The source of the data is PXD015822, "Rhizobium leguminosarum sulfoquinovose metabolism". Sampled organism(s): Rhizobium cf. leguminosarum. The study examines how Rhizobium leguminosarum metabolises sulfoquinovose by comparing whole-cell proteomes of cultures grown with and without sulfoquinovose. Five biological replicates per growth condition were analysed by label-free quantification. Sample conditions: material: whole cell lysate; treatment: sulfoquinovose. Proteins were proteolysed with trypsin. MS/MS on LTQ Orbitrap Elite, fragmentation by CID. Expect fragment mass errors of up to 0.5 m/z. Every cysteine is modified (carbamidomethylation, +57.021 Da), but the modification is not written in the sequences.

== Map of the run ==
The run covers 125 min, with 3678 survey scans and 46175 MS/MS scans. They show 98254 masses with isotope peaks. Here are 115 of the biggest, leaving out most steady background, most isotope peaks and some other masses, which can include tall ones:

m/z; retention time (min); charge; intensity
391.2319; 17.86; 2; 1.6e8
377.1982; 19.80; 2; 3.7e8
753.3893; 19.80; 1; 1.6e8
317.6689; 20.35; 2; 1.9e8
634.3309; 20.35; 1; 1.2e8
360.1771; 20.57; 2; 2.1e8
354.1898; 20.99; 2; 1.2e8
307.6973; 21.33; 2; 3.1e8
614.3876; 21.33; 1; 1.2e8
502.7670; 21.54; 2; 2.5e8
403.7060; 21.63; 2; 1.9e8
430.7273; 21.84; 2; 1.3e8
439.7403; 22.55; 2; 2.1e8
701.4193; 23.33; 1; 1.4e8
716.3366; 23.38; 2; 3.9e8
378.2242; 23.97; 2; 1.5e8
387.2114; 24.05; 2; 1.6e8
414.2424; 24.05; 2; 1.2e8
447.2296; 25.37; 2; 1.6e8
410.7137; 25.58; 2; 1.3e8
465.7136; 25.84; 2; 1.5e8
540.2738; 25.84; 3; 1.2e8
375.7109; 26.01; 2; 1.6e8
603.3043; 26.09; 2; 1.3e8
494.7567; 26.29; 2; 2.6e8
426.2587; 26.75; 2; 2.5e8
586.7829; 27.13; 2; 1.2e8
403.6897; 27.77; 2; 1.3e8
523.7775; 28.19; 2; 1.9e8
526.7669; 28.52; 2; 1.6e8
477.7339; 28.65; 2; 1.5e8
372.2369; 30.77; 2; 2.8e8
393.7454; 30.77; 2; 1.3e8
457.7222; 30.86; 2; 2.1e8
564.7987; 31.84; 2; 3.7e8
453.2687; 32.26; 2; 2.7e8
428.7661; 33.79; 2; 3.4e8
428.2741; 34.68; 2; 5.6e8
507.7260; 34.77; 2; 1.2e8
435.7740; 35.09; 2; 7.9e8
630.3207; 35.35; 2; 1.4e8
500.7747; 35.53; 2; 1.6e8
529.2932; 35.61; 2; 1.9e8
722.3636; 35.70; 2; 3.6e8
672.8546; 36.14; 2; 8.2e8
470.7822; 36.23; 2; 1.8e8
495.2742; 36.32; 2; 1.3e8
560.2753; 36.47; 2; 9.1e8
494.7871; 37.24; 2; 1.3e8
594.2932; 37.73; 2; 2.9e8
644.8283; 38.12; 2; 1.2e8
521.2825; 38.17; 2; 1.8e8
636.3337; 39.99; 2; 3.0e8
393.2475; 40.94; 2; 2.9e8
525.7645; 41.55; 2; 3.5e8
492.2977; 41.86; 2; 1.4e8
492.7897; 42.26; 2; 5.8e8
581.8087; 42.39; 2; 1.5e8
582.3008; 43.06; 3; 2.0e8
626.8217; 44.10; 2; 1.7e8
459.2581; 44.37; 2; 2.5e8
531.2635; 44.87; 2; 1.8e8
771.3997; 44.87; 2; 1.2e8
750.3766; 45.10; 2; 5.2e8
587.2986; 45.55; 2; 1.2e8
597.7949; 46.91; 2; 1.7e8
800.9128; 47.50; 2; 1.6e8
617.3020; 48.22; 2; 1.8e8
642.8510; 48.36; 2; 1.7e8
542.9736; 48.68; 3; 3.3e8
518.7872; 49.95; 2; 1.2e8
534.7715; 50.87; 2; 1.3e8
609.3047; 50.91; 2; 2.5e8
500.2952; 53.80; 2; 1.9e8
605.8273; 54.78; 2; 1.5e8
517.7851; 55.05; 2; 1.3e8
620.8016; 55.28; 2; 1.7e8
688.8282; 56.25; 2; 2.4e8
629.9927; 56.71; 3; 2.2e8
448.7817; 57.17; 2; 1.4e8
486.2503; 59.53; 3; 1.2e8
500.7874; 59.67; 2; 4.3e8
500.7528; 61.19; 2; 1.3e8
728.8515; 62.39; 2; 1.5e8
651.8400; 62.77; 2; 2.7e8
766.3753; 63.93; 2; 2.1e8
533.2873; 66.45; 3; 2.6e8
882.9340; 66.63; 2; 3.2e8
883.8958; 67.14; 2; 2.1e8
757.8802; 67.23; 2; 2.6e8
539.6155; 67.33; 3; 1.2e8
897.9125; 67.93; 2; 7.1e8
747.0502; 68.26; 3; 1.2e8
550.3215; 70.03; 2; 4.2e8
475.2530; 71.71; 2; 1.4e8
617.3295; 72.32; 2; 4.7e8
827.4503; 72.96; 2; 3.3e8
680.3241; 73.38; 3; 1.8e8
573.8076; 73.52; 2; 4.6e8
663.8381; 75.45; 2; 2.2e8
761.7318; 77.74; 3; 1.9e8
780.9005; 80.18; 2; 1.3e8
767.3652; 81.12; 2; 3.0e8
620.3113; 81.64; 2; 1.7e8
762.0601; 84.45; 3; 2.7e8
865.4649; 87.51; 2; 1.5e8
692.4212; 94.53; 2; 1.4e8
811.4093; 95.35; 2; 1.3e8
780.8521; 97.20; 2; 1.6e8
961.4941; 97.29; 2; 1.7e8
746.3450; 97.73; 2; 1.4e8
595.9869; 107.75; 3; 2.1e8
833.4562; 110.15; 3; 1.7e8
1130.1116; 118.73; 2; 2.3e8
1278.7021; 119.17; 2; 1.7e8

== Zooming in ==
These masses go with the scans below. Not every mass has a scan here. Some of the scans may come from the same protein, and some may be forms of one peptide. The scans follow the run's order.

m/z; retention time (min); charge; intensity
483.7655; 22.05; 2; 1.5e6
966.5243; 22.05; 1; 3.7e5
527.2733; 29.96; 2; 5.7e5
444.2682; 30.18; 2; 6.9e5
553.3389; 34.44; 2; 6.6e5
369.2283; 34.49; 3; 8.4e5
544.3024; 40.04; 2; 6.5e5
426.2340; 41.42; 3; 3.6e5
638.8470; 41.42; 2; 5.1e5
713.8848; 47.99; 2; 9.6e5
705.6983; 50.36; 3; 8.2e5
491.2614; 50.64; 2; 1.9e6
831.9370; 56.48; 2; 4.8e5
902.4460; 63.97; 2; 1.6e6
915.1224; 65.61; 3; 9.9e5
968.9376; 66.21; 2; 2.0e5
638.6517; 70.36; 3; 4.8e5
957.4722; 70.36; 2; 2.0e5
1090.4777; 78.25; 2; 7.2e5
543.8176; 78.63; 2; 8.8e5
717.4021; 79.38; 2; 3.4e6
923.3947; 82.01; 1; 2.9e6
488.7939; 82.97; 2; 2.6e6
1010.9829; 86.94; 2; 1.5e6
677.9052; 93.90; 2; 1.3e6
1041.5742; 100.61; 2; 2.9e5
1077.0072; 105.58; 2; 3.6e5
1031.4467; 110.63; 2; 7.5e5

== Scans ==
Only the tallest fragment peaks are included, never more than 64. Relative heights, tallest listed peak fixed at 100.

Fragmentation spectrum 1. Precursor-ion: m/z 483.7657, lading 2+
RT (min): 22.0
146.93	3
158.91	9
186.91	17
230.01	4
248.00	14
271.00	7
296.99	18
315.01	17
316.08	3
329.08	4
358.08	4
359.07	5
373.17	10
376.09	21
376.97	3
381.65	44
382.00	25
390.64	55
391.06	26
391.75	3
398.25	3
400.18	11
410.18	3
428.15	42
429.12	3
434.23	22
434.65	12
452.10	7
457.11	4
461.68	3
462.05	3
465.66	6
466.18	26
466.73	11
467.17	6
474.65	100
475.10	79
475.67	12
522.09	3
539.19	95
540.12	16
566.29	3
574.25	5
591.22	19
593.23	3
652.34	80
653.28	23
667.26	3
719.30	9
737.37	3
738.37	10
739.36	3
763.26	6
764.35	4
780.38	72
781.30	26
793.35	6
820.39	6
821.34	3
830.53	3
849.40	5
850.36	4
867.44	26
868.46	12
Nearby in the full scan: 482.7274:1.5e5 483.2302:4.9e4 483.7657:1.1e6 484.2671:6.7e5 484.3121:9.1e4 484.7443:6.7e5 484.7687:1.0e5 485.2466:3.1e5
What each peak is:
146.93 → y1
158.91 → a2
186.91 → b2
230.01 → y2-H2O
248.00 → y2
296.99 → b3-H2O
315.01 → b3
358.08 → y3-H2O
359.07 → y3-NH3
376.09 → y3
376.97 → y3 M+1
390.64 → y6 2+
400.18 → a4
410.18 → b4-H2O
428.15 → b4
429.12 → b4 M+1
434.23 → y7 2+
474.65 → p-H2O 2+
522.09 → y4-NH3
539.19 → y4
540.12 → y4 M+1
574.25 → b5-NH3
591.22 → b5
652.34 → y5
653.28 → y5 M+1
719.30 → b6
763.26 → y6-NH3
764.35 → y6-NH3 M+1
780.38 → y6
781.30 → y6 M+1
820.39 → b7
821.34 → b7 M+1
849.40 → y7-H2O
867.44 → y7
868.46 → y7 M+1
Interpretation: VSQLYQTK (99%)

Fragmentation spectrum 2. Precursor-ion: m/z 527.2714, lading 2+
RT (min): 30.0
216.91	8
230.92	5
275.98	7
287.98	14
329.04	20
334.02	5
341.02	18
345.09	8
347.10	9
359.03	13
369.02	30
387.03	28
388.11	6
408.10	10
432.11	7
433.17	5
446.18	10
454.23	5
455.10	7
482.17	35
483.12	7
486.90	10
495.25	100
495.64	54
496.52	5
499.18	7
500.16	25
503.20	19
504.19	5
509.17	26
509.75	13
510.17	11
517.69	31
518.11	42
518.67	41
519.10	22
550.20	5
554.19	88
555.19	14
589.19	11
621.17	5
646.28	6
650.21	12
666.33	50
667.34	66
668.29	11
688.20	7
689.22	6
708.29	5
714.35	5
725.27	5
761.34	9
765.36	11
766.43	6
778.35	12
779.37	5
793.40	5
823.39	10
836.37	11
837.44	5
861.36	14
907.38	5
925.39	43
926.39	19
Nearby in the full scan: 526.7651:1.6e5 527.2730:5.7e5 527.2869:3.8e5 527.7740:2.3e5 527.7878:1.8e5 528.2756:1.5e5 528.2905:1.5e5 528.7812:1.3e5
What each peak is:
216.91 → b2
287.98 → b3
345.09 → y3
359.03 → a4
369.02 → b4-H2O
387.03 → b4
388.11 → b4 M+1
432.11 → y4
503.20 → y5
504.19 → y5 M+1
518.11 → p-H2O 2+
518.67 → p-NH3 2+
550.20 → b5
621.17 → b6
666.33 → y6
708.29 → b7
765.36 → y7
766.43 → y7 M+1
836.37 → y8
837.44 → y8 M+1
Interpretation: TDAVYASGIR with an M+1 precursor (99%)

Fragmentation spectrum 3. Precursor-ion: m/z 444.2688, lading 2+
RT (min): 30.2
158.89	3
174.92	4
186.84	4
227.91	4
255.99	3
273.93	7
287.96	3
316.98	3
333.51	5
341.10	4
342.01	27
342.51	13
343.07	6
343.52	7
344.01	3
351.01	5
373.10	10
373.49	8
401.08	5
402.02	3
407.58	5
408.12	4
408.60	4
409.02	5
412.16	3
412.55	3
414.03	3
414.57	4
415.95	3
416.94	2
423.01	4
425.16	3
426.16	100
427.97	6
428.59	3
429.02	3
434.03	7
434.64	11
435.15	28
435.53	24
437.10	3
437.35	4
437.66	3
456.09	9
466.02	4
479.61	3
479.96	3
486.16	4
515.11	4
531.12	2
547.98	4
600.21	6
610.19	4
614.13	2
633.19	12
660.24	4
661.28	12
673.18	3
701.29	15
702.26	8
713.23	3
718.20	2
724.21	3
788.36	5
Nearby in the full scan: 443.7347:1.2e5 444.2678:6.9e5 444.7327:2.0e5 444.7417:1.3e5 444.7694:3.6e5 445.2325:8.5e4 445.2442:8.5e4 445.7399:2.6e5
What each peak is:
158.89 → a2
174.92 → y1
287.96 → b3
342.01 → y6-H2O 2+
373.10 → y3
435.15 → p-H2O 2+
486.16 → y4
515.11 → b5
600.21 → y5
614.13 → b6
701.29 → y6
702.26 → y6 M+1
713.23 → b7
788.36 → y7
Interpretation: VSTNLVVR (90%)

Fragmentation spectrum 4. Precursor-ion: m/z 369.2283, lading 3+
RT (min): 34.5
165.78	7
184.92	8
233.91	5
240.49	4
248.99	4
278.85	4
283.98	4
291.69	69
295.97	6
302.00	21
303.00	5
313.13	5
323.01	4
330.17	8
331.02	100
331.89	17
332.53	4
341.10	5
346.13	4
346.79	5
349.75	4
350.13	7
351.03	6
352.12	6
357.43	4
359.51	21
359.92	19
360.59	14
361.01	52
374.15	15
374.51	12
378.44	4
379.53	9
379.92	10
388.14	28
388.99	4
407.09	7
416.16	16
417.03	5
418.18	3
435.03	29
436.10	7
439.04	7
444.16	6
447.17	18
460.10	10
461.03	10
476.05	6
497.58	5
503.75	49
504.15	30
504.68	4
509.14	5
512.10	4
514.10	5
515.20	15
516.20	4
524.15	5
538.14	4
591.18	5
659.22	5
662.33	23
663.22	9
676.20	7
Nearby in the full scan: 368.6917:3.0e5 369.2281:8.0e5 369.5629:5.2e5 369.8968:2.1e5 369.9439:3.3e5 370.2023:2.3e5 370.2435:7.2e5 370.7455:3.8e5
What each peak is:
331.02 → y3
350.13 → b3
388.14 → b7 2+
444.16 → y4
447.17 → y8 2+
503.75 → y9 2+
515.20 → y5
516.20 → y5 M+1
591.18 → b5
662.33 → b6
663.22 → b6 M+1
Interpretation: VLHLQALPSK (99%)

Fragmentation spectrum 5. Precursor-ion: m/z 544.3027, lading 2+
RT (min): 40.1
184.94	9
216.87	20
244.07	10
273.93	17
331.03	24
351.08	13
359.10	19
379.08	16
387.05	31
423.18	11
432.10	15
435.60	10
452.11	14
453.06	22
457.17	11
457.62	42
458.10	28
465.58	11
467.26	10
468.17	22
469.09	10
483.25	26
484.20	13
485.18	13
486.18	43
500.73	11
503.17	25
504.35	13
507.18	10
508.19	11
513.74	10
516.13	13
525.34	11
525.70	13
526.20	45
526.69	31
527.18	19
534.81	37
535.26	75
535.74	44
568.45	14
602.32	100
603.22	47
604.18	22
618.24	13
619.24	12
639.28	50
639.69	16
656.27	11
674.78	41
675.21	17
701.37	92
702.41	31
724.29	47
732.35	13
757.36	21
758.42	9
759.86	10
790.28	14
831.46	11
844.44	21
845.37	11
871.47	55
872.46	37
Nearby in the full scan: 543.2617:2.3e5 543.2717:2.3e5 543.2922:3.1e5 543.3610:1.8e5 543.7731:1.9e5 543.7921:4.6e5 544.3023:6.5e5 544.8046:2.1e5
What each peak is:
244.07 → y2
273.93 → b3
331.03 → y3
359.10 → a4
387.05 → b4
432.10 → y4
468.17 → b5-H2O
486.18 → b5
500.73 → y10 2+
535.26 → p-H2O 2+
602.32 → y6
603.22 → y6 M+1
656.27 → b7
701.37 → y7
702.41 → y7 M+1
757.36 → b8
758.42 → b8 M+1
844.44 → b9
845.37 → b9 M+1
871.47 → y9
872.46 → y9 M+1
Interpretation: SEGLVGITSPK (50%); SEGIVGITSPK (50%)
The I/L forms fit the peaks equally well.

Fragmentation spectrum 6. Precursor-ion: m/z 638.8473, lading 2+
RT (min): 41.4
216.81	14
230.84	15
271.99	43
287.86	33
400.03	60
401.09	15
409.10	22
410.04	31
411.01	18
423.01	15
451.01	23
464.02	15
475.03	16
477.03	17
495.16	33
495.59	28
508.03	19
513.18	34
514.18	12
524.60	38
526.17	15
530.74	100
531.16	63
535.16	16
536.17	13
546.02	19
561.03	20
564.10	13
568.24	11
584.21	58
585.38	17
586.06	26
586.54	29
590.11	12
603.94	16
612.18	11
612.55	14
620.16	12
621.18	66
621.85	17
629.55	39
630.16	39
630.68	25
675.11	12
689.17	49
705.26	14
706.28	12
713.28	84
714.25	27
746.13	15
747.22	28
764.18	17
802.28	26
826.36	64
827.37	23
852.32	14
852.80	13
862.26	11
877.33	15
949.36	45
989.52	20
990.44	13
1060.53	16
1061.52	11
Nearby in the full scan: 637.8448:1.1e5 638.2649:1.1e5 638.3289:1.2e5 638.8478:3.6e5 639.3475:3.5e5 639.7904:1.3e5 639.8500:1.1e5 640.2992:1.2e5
What each peak is:
216.81 → b2
271.99 → y2
287.86 → b3
400.03 → y3
401.09 → y3 M+1
423.01 → a4
451.01 → b4
495.16 → y4-H2O or y8 2+
513.18 → y4
514.18 → y4 M+1
530.74 → y9 2+
546.02 → b5-H2O
564.10 → b5
584.21 → y5
585.38 → y5 M+1
630.16 → p-H2O 2+
675.11 → b6-H2O
713.28 → y6
714.25 → y6 M+1
746.13 → b7-H2O
764.18 → b7
826.36 → y7
827.37 → y7 M+1
877.33 → b8
989.52 → y8
990.44 → y8 M+1
1060.53 → y9
1061.52 → y9 M+1
Interpretation: SEAYLEALKPR (99%)

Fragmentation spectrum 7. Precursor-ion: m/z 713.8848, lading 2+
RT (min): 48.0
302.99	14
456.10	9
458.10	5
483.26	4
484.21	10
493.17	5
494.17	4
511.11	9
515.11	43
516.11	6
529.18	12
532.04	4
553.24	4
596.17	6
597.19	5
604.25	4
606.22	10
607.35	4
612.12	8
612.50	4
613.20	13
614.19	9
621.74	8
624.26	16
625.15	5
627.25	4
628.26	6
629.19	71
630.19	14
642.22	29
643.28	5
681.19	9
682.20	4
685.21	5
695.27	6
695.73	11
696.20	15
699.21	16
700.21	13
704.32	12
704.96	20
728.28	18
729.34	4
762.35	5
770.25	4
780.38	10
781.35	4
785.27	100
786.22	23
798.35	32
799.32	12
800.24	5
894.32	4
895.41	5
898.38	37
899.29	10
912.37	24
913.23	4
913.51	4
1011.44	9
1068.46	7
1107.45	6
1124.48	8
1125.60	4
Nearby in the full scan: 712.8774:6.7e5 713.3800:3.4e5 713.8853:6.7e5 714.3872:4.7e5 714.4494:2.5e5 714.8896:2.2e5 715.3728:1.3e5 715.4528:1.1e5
What each peak is:
302.99 → y2
511.11 → b6-H2O
515.11 → y4
516.11 → y4 M+1
529.18 → b6
612.12 → y5-NH3
621.74 → y12 2+
624.26 → b7-H2O
625.15 → b7-H2O M+1
629.19 → y5
630.19 → y5 M+1
642.22 → b7
643.28 → b7 M+1
681.19 → b8-H2O
682.20 → b8-H2O M+1
699.21 → b8
704.96 → p-H2O 2+
728.28 → y6
729.34 → y6 M+1
780.38 → b9-H2O
781.35 → b9-H2O M+1
785.27 → y7
786.22 → y7 M+1
798.35 → b9
799.32 → b9 M+1
894.32 → b10-H2O
895.41 → b10-NH3
898.38 → y8
899.29 → y8 M+1
912.37 → b10
913.23 → b10 M+1
1011.44 → y9
1068.46 → y10
1107.45 → b12-NH3
1124.48 → b12
1125.60 → b12 M+1
Interpretation: LASSGLIGVNPDQR (99%)

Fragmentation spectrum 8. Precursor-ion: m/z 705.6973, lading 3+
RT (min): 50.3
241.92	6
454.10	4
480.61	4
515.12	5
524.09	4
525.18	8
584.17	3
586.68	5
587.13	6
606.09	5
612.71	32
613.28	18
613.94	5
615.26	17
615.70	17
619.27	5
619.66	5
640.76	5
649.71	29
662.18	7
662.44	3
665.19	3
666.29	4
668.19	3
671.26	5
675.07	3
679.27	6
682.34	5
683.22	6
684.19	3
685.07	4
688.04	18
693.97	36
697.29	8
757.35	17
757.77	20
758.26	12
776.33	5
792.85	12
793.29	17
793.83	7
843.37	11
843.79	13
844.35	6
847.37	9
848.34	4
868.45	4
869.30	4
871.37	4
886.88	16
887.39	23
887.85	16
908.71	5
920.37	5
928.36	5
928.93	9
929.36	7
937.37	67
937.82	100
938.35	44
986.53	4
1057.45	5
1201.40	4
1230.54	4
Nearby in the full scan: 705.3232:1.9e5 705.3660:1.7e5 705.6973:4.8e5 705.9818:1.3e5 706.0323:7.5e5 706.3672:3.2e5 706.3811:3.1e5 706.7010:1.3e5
What each peak is:
584.17 → b6-H2O
586.68 → y10 2+
615.26 → y11 2+
679.27 → y12 2+
757.77 → y14 2+
776.33 → y6
792.85 → y15 2+
843.79 → y16 2+
847.37 → y7
848.34 → y7 M+1
868.45 → b9-H2O
887.39 → y17 2+
928.93 → y18-NH3 2+ or y18-H2O 2+
937.82 → y18 2+
1057.45 → y9-H2O
Interpretation: LQTSTAVGQGPDIATYHLSR (99%)

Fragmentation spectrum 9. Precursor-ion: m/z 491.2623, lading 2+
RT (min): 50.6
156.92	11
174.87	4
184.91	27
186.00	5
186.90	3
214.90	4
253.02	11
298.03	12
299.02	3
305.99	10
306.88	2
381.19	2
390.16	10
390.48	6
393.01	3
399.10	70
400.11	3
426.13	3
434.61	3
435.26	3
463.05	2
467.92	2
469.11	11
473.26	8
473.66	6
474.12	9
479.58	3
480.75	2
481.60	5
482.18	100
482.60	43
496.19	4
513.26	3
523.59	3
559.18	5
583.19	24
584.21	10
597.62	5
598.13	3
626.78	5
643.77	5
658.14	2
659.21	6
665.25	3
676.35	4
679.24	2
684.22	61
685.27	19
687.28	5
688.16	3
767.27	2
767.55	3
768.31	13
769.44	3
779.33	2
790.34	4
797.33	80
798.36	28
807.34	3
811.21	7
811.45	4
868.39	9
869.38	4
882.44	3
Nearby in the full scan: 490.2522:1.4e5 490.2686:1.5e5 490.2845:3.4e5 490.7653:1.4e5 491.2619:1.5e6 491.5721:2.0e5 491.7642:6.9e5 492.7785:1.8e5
What each peak is:
156.92 → a2 or y1-H2O
174.87 → y1
184.91 → b2
298.03 → b3
305.99 → y2
381.19 → b4-H2O
390.16 → y6-H2O 2+
399.10 → b4 or y6 2+
469.11 → y3
482.18 → p-H2O 2+
496.19 → b5-NH3
513.26 → b5
583.19 → y4
584.21 → y4 M+1
659.21 → b6-NH3
676.35 → b6
684.22 → y5
685.27 → y5 M+1
790.34 → b7-NH3
797.33 → y6
798.36 → y6 M+1
807.34 → b7
868.39 → y7
869.38 → y7 M+1
Interpretation: LALTNYMR (99%)

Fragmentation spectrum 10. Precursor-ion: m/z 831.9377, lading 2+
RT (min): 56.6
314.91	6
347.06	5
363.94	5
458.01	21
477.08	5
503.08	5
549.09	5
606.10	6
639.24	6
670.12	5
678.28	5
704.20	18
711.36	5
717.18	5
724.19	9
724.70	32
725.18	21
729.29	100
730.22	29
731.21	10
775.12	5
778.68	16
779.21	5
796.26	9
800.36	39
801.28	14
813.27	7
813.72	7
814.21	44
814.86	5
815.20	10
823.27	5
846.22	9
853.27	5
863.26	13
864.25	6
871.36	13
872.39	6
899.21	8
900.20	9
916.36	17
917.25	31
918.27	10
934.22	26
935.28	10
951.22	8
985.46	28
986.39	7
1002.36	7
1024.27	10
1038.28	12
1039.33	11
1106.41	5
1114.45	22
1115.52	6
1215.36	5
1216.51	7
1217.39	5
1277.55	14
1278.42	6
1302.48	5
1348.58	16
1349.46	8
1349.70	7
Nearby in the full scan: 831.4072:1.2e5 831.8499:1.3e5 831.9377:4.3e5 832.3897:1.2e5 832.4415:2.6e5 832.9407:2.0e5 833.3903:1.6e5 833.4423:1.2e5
What each peak is:
314.91 → b3
549.09 → b5
639.24 → y12 2+
678.28 → b6
711.36 → y7-H2O
729.29 → y7
730.22 → y7 M+1
775.12 → b7-NH3
800.36 → y8
801.28 → y8 M+1
846.22 → b8-NH3
863.26 → b8
864.25 → b8 M+1
871.36 → y9
872.39 → y9 M+1
916.36 → b9-H2O
917.25 → b9-NH3
918.27 → b9-NH3 M+1
934.22 → b9
935.28 → b9 M+1
985.46 → y10
986.39 → y10 M+1
1114.45 → y11
1115.52 → y11 M+1
1277.55 → y12
1278.42 → y12 M+1
1302.48 → b13
1348.58 → y13
1349.46 → y13 M+1
Interpretation: NSIAYENAAPGTLTLK (99%)

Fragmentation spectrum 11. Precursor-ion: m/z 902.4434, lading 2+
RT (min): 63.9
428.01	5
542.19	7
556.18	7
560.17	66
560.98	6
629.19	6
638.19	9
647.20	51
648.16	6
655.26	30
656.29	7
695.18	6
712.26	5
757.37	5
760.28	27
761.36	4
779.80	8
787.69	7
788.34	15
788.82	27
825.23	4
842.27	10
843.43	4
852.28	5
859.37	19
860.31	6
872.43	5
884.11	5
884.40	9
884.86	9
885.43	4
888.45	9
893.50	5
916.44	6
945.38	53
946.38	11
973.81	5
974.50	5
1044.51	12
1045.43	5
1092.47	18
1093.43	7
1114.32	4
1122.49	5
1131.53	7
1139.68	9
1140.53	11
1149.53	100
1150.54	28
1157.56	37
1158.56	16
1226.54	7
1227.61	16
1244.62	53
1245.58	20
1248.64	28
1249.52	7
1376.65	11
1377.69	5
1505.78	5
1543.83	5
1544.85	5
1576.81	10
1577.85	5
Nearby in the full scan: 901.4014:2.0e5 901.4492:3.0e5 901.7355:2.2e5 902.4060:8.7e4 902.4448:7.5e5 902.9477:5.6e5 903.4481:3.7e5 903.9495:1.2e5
What each peak is:
542.19 → y6-H2O
556.18 → b5
560.17 → y6
560.98 → y6 M+1
629.19 → y7-H2O
638.19 → b6-NH3
647.20 → y7
648.16 → y7 M+1
655.26 → b6
656.29 → b6 M+1
695.18 → b7-NH3
712.26 → b7
760.28 → y8
761.36 → y8 M+1
788.82 → y16 2+
842.27 → b8-NH3
843.43 → b8-NH3 M+1
859.37 → b8
860.31 → b8 M+1
888.45 → y9
893.50 → p-H2O 2+
916.44 → b9
945.38 → y10
946.38 → y10 M+1
1044.51 → b10
1045.43 → b10 M+1
1092.47 → y11
1093.43 → y11 M+1
1131.53 → y12-H2O
1139.68 → b11-H2O
1140.53 → b11-NH3
1149.53 → y12
1150.54 → y12 M+1
1157.56 → b11
1158.56 → b11 M+1
1226.54 → b12-H2O
1227.61 → b12-NH3
1244.62 → b12
1245.58 → b12 M+1
1248.64 → y13
1249.52 → y13 M+1
1376.65 → y14
1377.69 → y14 M+1
1505.78 → y15
1543.83 → b15
1544.85 → b15 M+1
1576.81 → y16
1577.85 → y16 M+1
Interpretation: NIAEQVGFGQLSPSDGGK (99%)

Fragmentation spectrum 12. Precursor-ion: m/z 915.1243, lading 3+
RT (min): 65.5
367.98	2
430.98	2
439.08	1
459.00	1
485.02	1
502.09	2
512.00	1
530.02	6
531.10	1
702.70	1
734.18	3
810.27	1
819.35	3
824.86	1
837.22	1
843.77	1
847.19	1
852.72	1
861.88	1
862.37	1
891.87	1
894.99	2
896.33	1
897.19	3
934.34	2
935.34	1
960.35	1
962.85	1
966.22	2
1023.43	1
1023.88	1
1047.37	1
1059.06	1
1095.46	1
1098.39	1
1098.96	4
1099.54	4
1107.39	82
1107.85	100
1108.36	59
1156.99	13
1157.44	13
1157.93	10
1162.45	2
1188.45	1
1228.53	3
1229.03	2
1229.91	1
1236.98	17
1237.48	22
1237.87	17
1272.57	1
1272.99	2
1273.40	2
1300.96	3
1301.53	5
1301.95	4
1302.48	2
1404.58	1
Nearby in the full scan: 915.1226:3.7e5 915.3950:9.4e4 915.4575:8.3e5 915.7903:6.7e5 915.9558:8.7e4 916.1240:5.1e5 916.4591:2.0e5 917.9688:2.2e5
What each peak is:
430.98 → b5
530.02 → b6
531.10 → b6 M+1
734.18 → b15 2+
819.35 → y8
966.22 → y18 2+
1107.85 → y21 2+
1156.99 → y22 2+
1237.48 → y23 2+
1301.53 → y25 2+
Interpretation: AAGACVPADVQALDKNDIDTNTVSLGK (99%)

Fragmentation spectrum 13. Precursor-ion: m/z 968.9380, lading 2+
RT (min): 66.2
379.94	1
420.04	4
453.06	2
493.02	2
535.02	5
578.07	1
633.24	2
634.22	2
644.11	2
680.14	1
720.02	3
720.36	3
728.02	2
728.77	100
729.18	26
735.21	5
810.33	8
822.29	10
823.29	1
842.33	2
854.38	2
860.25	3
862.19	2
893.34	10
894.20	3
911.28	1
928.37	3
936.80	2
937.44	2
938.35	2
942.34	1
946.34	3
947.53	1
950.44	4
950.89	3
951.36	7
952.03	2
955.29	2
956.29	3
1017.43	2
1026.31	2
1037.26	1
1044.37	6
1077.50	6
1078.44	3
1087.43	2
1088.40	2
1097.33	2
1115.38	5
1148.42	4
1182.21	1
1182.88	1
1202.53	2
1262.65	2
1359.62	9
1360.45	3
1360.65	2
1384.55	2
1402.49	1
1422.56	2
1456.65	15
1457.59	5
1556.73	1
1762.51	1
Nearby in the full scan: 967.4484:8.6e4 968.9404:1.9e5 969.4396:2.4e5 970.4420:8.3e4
What each peak is:
420.04 → y3
453.06 → a4
535.02 → y4
728.77 → y14 2+
735.21 → y6
810.33 → y15 2+
822.29 → y7
823.29 → y7 M+1
860.25 → b8
893.34 → y8
894.20 → y8 M+1
946.34 → y9-H2O
947.53 → y9-H2O M+1
955.29 → b9-H2O
956.29 → b9-NH3
1026.31 → b10-H2O
1044.37 → b10
1077.50 → y10
1078.44 → y10 M+1
1087.43 → a11
1115.38 → b11
1148.42 → y11
1202.53 → b12
1359.62 → y13
1360.45 → y13 M+1
1384.55 → b14-H2O
1456.65 → y14
1457.59 → y14 M+1
Interpretation: DSDYPPNAIAASTVDNMR (99%)

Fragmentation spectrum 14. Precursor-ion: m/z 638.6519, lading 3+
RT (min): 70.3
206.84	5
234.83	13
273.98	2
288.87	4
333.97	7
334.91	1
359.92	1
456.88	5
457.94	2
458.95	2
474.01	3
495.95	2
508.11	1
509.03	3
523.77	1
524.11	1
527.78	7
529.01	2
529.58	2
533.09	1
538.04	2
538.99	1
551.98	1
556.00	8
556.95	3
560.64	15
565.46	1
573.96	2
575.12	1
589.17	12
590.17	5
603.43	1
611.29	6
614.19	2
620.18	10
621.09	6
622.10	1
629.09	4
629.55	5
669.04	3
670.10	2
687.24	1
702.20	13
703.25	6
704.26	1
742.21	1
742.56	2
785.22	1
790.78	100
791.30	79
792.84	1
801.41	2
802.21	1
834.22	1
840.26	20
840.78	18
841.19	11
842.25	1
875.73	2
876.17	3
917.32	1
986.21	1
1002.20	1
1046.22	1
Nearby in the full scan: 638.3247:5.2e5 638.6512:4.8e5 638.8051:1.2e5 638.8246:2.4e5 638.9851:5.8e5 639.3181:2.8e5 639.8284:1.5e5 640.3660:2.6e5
What each peak is:
234.83 → b2
527.78 → y13 3+
560.64 → y14 3+
611.29 → y10 2+
669.04 → y11 2+
790.78 → y13 2+
840.26 → y14 2+
Interpretation: YAVPFDVHGEVLYYNK (98%)

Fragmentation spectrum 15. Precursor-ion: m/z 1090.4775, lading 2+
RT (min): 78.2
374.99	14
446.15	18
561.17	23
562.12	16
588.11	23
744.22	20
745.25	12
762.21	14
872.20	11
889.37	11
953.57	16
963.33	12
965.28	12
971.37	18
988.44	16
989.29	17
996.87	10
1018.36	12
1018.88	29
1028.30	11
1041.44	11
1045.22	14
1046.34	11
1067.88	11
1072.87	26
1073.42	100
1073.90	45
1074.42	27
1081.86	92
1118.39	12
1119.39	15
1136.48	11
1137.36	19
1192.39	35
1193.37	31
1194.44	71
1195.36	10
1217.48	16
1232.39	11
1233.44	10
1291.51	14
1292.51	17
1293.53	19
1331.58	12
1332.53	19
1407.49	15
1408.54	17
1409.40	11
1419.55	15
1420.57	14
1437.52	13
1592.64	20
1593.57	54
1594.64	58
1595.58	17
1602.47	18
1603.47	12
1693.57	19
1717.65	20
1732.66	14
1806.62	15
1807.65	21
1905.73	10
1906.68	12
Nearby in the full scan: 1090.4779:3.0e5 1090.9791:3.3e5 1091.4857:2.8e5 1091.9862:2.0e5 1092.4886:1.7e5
What each peak is: nothing assigned
Interpretation: unassigned

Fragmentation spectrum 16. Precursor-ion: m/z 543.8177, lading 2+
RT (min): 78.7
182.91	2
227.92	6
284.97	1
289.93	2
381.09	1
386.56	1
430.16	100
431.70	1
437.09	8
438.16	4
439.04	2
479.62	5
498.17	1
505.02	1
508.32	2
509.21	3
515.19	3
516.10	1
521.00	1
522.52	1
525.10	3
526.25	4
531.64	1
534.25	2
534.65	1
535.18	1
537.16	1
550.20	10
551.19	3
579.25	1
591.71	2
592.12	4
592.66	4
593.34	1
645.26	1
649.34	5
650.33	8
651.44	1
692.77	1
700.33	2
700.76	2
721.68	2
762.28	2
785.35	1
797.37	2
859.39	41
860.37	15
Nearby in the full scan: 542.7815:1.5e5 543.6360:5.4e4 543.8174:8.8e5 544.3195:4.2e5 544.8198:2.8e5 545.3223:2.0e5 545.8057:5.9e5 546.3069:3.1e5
What each peak is:
227.92 → b3
430.16 → y7 2+
437.09 → y3
438.16 → b5
439.04 → b5 M+1
479.62 → y8 2+
509.21 → a6
550.20 → y4
551.19 → y4 M+1
649.34 → y5
650.33 → b7
651.44 → b7 M+1
859.39 → y7
860.37 → y7 M+1
Interpretation: AGVPLVLFDR (99%)

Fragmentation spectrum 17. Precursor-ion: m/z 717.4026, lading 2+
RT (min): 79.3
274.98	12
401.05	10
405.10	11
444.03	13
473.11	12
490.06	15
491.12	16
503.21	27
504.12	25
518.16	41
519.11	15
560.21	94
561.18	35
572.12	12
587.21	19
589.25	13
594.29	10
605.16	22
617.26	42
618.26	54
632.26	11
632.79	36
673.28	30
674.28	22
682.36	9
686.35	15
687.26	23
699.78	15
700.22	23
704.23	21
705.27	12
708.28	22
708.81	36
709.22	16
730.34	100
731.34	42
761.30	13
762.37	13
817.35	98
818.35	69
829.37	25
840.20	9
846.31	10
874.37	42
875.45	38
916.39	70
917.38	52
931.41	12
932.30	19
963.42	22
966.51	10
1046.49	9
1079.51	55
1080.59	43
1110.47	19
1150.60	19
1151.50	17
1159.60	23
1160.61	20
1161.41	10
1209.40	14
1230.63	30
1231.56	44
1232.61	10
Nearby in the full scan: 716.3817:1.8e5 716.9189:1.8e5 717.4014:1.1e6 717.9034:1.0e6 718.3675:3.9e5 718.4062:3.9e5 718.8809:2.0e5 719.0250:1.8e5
What each peak is:
274.98 → y3
503.21 → y5
518.16 → b5
519.11 → b5 M+1
560.21 → y6
561.18 → y6 M+1
589.25 → a6
617.26 → b6
632.79 → y13 2+
673.28 → y7
686.35 → b7-H2O
704.23 → b7
705.27 → b7 M+1
708.28 → p-H2O 2+
730.34 → y8
731.34 → y8 M+1
761.30 → b8
817.35 → y9
874.37 → b9
916.39 → y10
917.38 → y10 M+1
931.41 → b10
1046.49 → b11
1079.51 → y11
1080.59 → y11 M+1
1150.60 → y12
1151.50 → y12 M+1
1159.60 → b12
1160.61 → b12 M+1
1230.63 → b13
Interpretation: VALAYVSGLGDLAGK (99%)

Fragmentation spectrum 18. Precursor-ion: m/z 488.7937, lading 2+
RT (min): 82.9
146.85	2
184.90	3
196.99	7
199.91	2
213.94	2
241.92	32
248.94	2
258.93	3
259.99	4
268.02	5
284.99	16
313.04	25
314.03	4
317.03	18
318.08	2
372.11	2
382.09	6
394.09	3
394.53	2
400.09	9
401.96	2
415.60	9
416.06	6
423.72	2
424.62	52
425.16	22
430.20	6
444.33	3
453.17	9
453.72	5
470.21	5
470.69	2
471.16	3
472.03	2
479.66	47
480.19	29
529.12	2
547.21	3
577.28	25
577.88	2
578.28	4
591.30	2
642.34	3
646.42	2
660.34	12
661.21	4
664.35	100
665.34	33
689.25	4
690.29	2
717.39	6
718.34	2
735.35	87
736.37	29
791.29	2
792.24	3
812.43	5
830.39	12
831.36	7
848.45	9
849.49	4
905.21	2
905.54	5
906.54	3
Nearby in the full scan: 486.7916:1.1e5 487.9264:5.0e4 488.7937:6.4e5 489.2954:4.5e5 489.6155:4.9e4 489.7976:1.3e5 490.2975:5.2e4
What each peak is:
259.99 → y2
372.11 → a4
382.09 → b4-H2O
400.09 → b4
430.20 → y4
479.66 → p-H2O 2+
529.12 → b5-H2O
547.21 → b5
577.28 → y5
660.34 → y6-H2O
661.21 → y6-H2O M+1
717.39 → b7
718.34 → b7 M+1
812.43 → b8-H2O
830.39 → b8
831.36 → b8 M+1
Interpretation: LGQTFVAIK (50%); LQGTFVAIK (5%)
Two adjacent residues could be the other way round.

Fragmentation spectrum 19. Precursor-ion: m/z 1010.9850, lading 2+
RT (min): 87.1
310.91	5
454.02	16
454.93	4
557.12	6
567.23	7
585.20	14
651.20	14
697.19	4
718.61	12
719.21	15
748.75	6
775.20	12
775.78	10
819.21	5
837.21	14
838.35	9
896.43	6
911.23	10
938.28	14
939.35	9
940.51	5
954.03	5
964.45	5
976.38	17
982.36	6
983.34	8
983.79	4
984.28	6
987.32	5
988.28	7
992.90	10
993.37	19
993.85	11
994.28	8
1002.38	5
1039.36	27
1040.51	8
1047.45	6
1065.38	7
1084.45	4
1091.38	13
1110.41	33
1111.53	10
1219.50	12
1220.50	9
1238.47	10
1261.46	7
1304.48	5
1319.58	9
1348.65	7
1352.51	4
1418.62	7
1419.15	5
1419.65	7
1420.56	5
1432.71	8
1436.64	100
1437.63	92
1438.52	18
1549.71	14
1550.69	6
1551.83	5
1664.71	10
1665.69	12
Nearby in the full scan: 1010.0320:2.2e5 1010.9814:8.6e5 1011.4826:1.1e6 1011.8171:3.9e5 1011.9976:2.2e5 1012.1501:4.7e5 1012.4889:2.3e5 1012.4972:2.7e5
What each peak is:
454.02 → b5-H2O
454.93 → b5-H2O M+1
557.12 → a6
567.23 → b6-H2O
585.20 → b6
651.20 → y5
719.21 → y12 2+
775.20 → y13 2+
819.21 → y6-H2O
837.21 → y6
838.35 → y6 M+1
911.23 → b9 or y16 2+
938.28 → y7
939.35 → y7 M+1
964.45 → b10-H2O
982.36 → b10
1039.36 → y8
1040.51 → y8 M+1
1065.38 → b11-H2O
1110.41 → y9
1111.53 → y9 M+1
1238.47 → y10
1352.51 → b13-H2O
1418.62 → y12-H2O
1436.64 → y12
1437.63 → y12 M+1
1549.71 → y13
1550.69 → y13 M+1
1664.71 → y14
Interpretation: EAGVDLPTQATTWEEFAR (99%)

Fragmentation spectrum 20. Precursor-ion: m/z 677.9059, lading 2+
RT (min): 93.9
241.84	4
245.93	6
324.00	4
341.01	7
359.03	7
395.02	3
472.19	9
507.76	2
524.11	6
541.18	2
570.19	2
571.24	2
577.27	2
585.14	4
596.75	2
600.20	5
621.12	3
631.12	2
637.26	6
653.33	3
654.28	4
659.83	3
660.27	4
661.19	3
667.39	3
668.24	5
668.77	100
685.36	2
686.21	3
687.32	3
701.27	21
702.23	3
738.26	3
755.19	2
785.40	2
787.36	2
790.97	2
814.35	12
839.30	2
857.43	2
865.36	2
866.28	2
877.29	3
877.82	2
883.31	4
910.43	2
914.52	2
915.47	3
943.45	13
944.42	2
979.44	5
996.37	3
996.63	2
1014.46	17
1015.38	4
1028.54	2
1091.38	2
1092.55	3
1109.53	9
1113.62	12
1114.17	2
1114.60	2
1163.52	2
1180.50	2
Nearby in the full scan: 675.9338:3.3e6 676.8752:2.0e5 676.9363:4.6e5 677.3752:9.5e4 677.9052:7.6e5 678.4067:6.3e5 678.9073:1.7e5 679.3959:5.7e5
What each peak is:
245.93 → y2
324.00 → b3-NH3
359.03 → y3
395.02 → b4-NH3
472.19 → y4
524.11 → b5-NH3
541.18 → b5
600.20 → y5
637.26 → b6-NH3
654.28 → b6
668.77 → p-H2O 2+
701.27 → y6
702.23 → y6 M+1
738.26 → b7-NH3
755.19 → b7
814.35 → y7
865.36 → b8-H2O
866.28 → b8-NH3
883.31 → b8
943.45 → y8
944.42 → y8 M+1
979.44 → b9-NH3
1014.46 → y9
1015.38 → y9 M+1
1092.55 → b10-NH3
1109.53 → b10
1113.62 → y10
1163.52 → b11-NH3
1180.50 → b11
Interpretation: QLVAEITQILAR (99%)

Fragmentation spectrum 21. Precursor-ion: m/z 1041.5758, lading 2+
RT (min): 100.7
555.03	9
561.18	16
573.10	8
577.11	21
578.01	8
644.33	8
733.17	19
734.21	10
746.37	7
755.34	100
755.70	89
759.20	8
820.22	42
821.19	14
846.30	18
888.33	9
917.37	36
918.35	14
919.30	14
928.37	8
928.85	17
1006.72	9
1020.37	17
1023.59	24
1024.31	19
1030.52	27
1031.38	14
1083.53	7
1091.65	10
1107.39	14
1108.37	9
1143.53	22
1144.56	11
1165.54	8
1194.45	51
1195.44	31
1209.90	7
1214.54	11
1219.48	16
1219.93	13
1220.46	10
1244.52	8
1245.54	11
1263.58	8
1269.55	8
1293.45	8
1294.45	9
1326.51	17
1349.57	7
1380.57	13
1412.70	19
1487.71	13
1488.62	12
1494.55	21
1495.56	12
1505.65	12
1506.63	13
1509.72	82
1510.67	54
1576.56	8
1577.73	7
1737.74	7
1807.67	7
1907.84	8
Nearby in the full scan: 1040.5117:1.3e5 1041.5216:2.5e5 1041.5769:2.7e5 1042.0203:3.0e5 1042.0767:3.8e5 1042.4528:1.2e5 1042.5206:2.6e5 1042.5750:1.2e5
What each peak is:
555.03 → b6-H2O
573.10 → b6
644.33 → y6
746.37 → y15-H2O 2+
755.34 → y15 2+
759.20 → y7
846.30 → y8
917.37 → y9
918.35 → y9 M+1
928.85 → y19 2+
1030.52 → y10
1031.38 → y10 M+1
1143.53 → y11
1144.56 → y11 M+1
1165.54 → b12
1214.54 → y12
1412.70 → y14
1509.72 → y15
1510.67 → y15 M+1
1737.74 → b18
1907.84 → b20
Interpretation: LLSDGSPPTALLASDSLVGLR (99%)

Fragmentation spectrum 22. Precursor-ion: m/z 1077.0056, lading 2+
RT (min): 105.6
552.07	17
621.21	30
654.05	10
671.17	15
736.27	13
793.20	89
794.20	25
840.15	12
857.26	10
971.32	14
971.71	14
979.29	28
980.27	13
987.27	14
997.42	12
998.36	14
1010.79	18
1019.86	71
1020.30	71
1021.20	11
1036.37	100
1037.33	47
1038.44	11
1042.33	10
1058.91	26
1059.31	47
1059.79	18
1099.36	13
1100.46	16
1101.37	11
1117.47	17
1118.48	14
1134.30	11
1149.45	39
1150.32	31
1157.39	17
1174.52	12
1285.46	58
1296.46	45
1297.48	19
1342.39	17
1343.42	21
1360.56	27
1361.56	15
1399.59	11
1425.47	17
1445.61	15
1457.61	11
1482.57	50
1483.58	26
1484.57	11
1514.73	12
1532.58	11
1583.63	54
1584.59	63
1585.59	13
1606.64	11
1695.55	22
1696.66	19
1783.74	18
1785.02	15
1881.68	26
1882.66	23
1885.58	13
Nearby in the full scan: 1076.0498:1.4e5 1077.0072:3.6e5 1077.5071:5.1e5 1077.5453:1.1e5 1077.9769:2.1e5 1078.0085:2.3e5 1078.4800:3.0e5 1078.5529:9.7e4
What each peak is:
552.07 → b6-H2O
621.21 → y4
671.17 → b7
736.27 → y5
793.20 → y6
794.20 → y6 M+1
857.26 → b9
971.32 → y17 2+
979.29 → y7
980.27 → y7 M+1
987.27 → b10-NH3
1020.30 → y18 2+
1036.37 → y8
1037.33 → y8 M+1
1099.36 → b11-H2O
1100.46 → b11-NH3
1101.37 → b11-NH3 M+1
1117.47 → b11
1118.48 → b11 M+1
1149.45 → y9
1150.32 → y9 M+1
1157.39 → b12-NH3
1174.52 → b12
1296.46 → y10
1297.48 → y10 M+1
1343.42 → b13-NH3
1360.56 → b13
1361.56 → b13 M+1
1399.59 → b14-H2O
1425.47 → y11
1482.57 → y12
1483.58 → y12 M+1
1532.58 → b15
1583.63 → y13
1584.59 → y13 M+1
1695.55 → b16
1696.66 → y14
1783.74 → y15
1881.68 → b17
1882.66 → b17 M+1
Interpretation: NPGTSITGEFLGWGDYWPR (99%)

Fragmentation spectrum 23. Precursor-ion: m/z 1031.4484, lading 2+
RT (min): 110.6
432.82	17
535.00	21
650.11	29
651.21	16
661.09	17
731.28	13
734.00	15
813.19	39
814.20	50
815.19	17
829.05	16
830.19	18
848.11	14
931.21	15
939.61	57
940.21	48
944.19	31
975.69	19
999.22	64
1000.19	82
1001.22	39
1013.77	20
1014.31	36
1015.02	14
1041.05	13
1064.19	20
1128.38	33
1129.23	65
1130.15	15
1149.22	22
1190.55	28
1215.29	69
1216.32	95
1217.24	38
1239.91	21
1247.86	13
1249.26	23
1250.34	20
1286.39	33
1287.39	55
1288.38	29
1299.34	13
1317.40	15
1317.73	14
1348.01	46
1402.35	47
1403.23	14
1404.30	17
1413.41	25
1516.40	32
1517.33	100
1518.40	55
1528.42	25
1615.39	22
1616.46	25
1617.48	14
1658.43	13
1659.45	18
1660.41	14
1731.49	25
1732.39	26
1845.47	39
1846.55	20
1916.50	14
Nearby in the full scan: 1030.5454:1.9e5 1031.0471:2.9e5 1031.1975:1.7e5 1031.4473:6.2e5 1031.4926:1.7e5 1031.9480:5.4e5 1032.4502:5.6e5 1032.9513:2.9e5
What each peak is:
535.00 → y4
650.11 → y5
651.21 → y5 M+1
661.09 → b6
813.19 → y6
939.61 → y15 2+
999.22 → y7
1128.38 → y8
1215.29 → y9
1249.26 → b11
1250.34 → b11 M+1
1286.39 → y10
1516.40 → y12
1615.39 → y13
1616.46 → y13 M+1
1658.43 → b14
Interpretation: IAFDVDDASEWYDMWAK (99%)

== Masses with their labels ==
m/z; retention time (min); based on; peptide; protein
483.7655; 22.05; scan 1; VSQLYQTK; Carbohydrate ABC transporter substrate-binding protein (A0A7Y2RAX2)
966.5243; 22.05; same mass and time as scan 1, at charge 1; VSQLYQTK; Carbohydrate ABC transporter substrate-binding protein (A0A7Y2RAX2)
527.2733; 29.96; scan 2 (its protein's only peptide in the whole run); TDAVYASGIR with an M+1 precursor; DUF1513 domain-containing protein (A0A154IMD0) (rests on one peptide)
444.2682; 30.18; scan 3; VSTNLVVR; LacI family DNA-binding transcriptional regulator (A0A7Y2R0S9)
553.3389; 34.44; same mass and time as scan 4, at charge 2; VLHLQALPSK; ABC transporter ATP-binding protein/permease (A0A7Y2W487)
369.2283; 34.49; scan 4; VLHLQALPSK; ABC transporter ATP-binding protein/permease (A0A7Y2W487)
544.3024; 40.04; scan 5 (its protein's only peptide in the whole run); SEGLVGITSPK (I or L uncertain); DUF1513 domain-containing protein (A0A154IMD0) (rests on one peptide)
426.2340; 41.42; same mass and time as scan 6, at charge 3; SEAYLEALKPR; ABC transporter ATP-binding protein/permease (A0A7Y2W487)
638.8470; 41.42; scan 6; SEAYLEALKPR; ABC transporter ATP-binding protein/permease (A0A7Y2W487)
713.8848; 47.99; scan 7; LASSGLIGVNPDQR; ABC transporter ATP-binding protein/permease (A0A7Y2W487)
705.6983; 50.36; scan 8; LQTSTAVGQGPDIATYHLSR; Extracellular solute-binding protein (A0A7Y2R6H9)
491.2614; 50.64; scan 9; LALTNYMR; Carbohydrate ABC transporter substrate-binding protein (A0A7Y2RAX2)
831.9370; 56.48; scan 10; NSIAYENAAPGTLTLK; ABC transporter ATP-binding protein/permease (A0A7Y2W487)
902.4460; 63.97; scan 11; NIAEQVGFGQLSPSDGGK; Carbohydrate ABC transporter substrate-binding protein (A0A7Y2RAX2)
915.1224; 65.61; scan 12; AAGACVPADVQALDKNDIDTNTVSLGK; Carbohydrate ABC transporter substrate-binding protein (A0A7Y2RAX2)
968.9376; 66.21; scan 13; DSDYPPNAIAASTVDNMR; Extracellular solute-binding protein (A0A7Y2R6H9)
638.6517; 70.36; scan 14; YAVPFDVHGEVLYYNK; Extracellular solute-binding protein (A0A7Y2R6H9)
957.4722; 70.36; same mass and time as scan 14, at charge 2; YAVPFDVHGEVLYYNK; Extracellular solute-binding protein (A0A7Y2R6H9)
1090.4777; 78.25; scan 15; unknown; -
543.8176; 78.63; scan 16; AGVPLVLFDR; LacI family DNA-binding transcriptional regulator (A0A7Y2R0S9)
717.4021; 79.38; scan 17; VALAYVSGLGDLAGK; Carbohydrate ABC transporter substrate-binding protein (A0A7Y2RAX2)
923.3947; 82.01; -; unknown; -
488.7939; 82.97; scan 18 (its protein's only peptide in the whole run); LGQTFVAIK (uncertain); CHAT domain-containing protein (A0ABD7PKT6), if the peptide is right (rests on one peptide)
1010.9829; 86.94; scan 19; EAGVDLPTQATTWEEFAR; Carbohydrate ABC transporter substrate-binding protein (A0A7Y2RAX2)
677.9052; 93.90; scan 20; QLVAEITQILAR; Carbohydrate ABC transporter substrate-binding protein (A0A7Y2RAX2)
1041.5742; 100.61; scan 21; LLSDGSPPTALLASDSLVGLR; LacI family DNA-binding transcriptional regulator (A0A7Y2R0S9)
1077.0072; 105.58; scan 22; NPGTSITGEFLGWGDYWPR; Carbohydrate ABC transporter substrate-binding protein (A0A7Y2RAX2)
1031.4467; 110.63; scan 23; IAFDVDDASEWYDMWAK; Carbohydrate ABC transporter substrate-binding protein (A0A7Y2RAX2)

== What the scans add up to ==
- Scans 1, 9, 11, 12, 17, 19, 20, 22 and 23: 9 peptides of Carbohydrate ABC transporter substrate-binding protein (HLI17_30050, A0A7Y2RAX2, Rhizobium laguerreae). These scans cover residues 51-77, 158-175, 220-236, 239-265, 287-294, 366-380 and 398-427 of its 428 residues.
- Scans 2 and 5: 2 peptides of DUF1513 domain-containing protein (A4A59_13700, A0A154IMD0, Rhizobium leguminosarum). These scans cover residues 35-44 and 291-301 of its 359 residues.
- Scans 3, 16 and 21: 3 peptides of LacI family DNA-binding transcriptional regulator (HLI17_02895, A0A7Y2R0S9, Rhizobium laguerreae). These scans cover residues 147-156, 253-273 and 341-348 of its 356 residues.
- Scans 4, 6, 7 and 10: 4 peptides of ABC transporter ATP-binding protein/permease (HLI17_05785, A0A7Y2W487, Rhizobium laguerreae). These scans cover residues 136-149, 373-388 and 571-591 of its 617 residues.
- Scans 8, 13 and 14: 3 peptides of Extracellular solute-binding protein (HLI17_18545, A0A7Y2R6H9, Rhizobium laguerreae). These scans cover residues 72-91 and 116-149 of its 419 residues.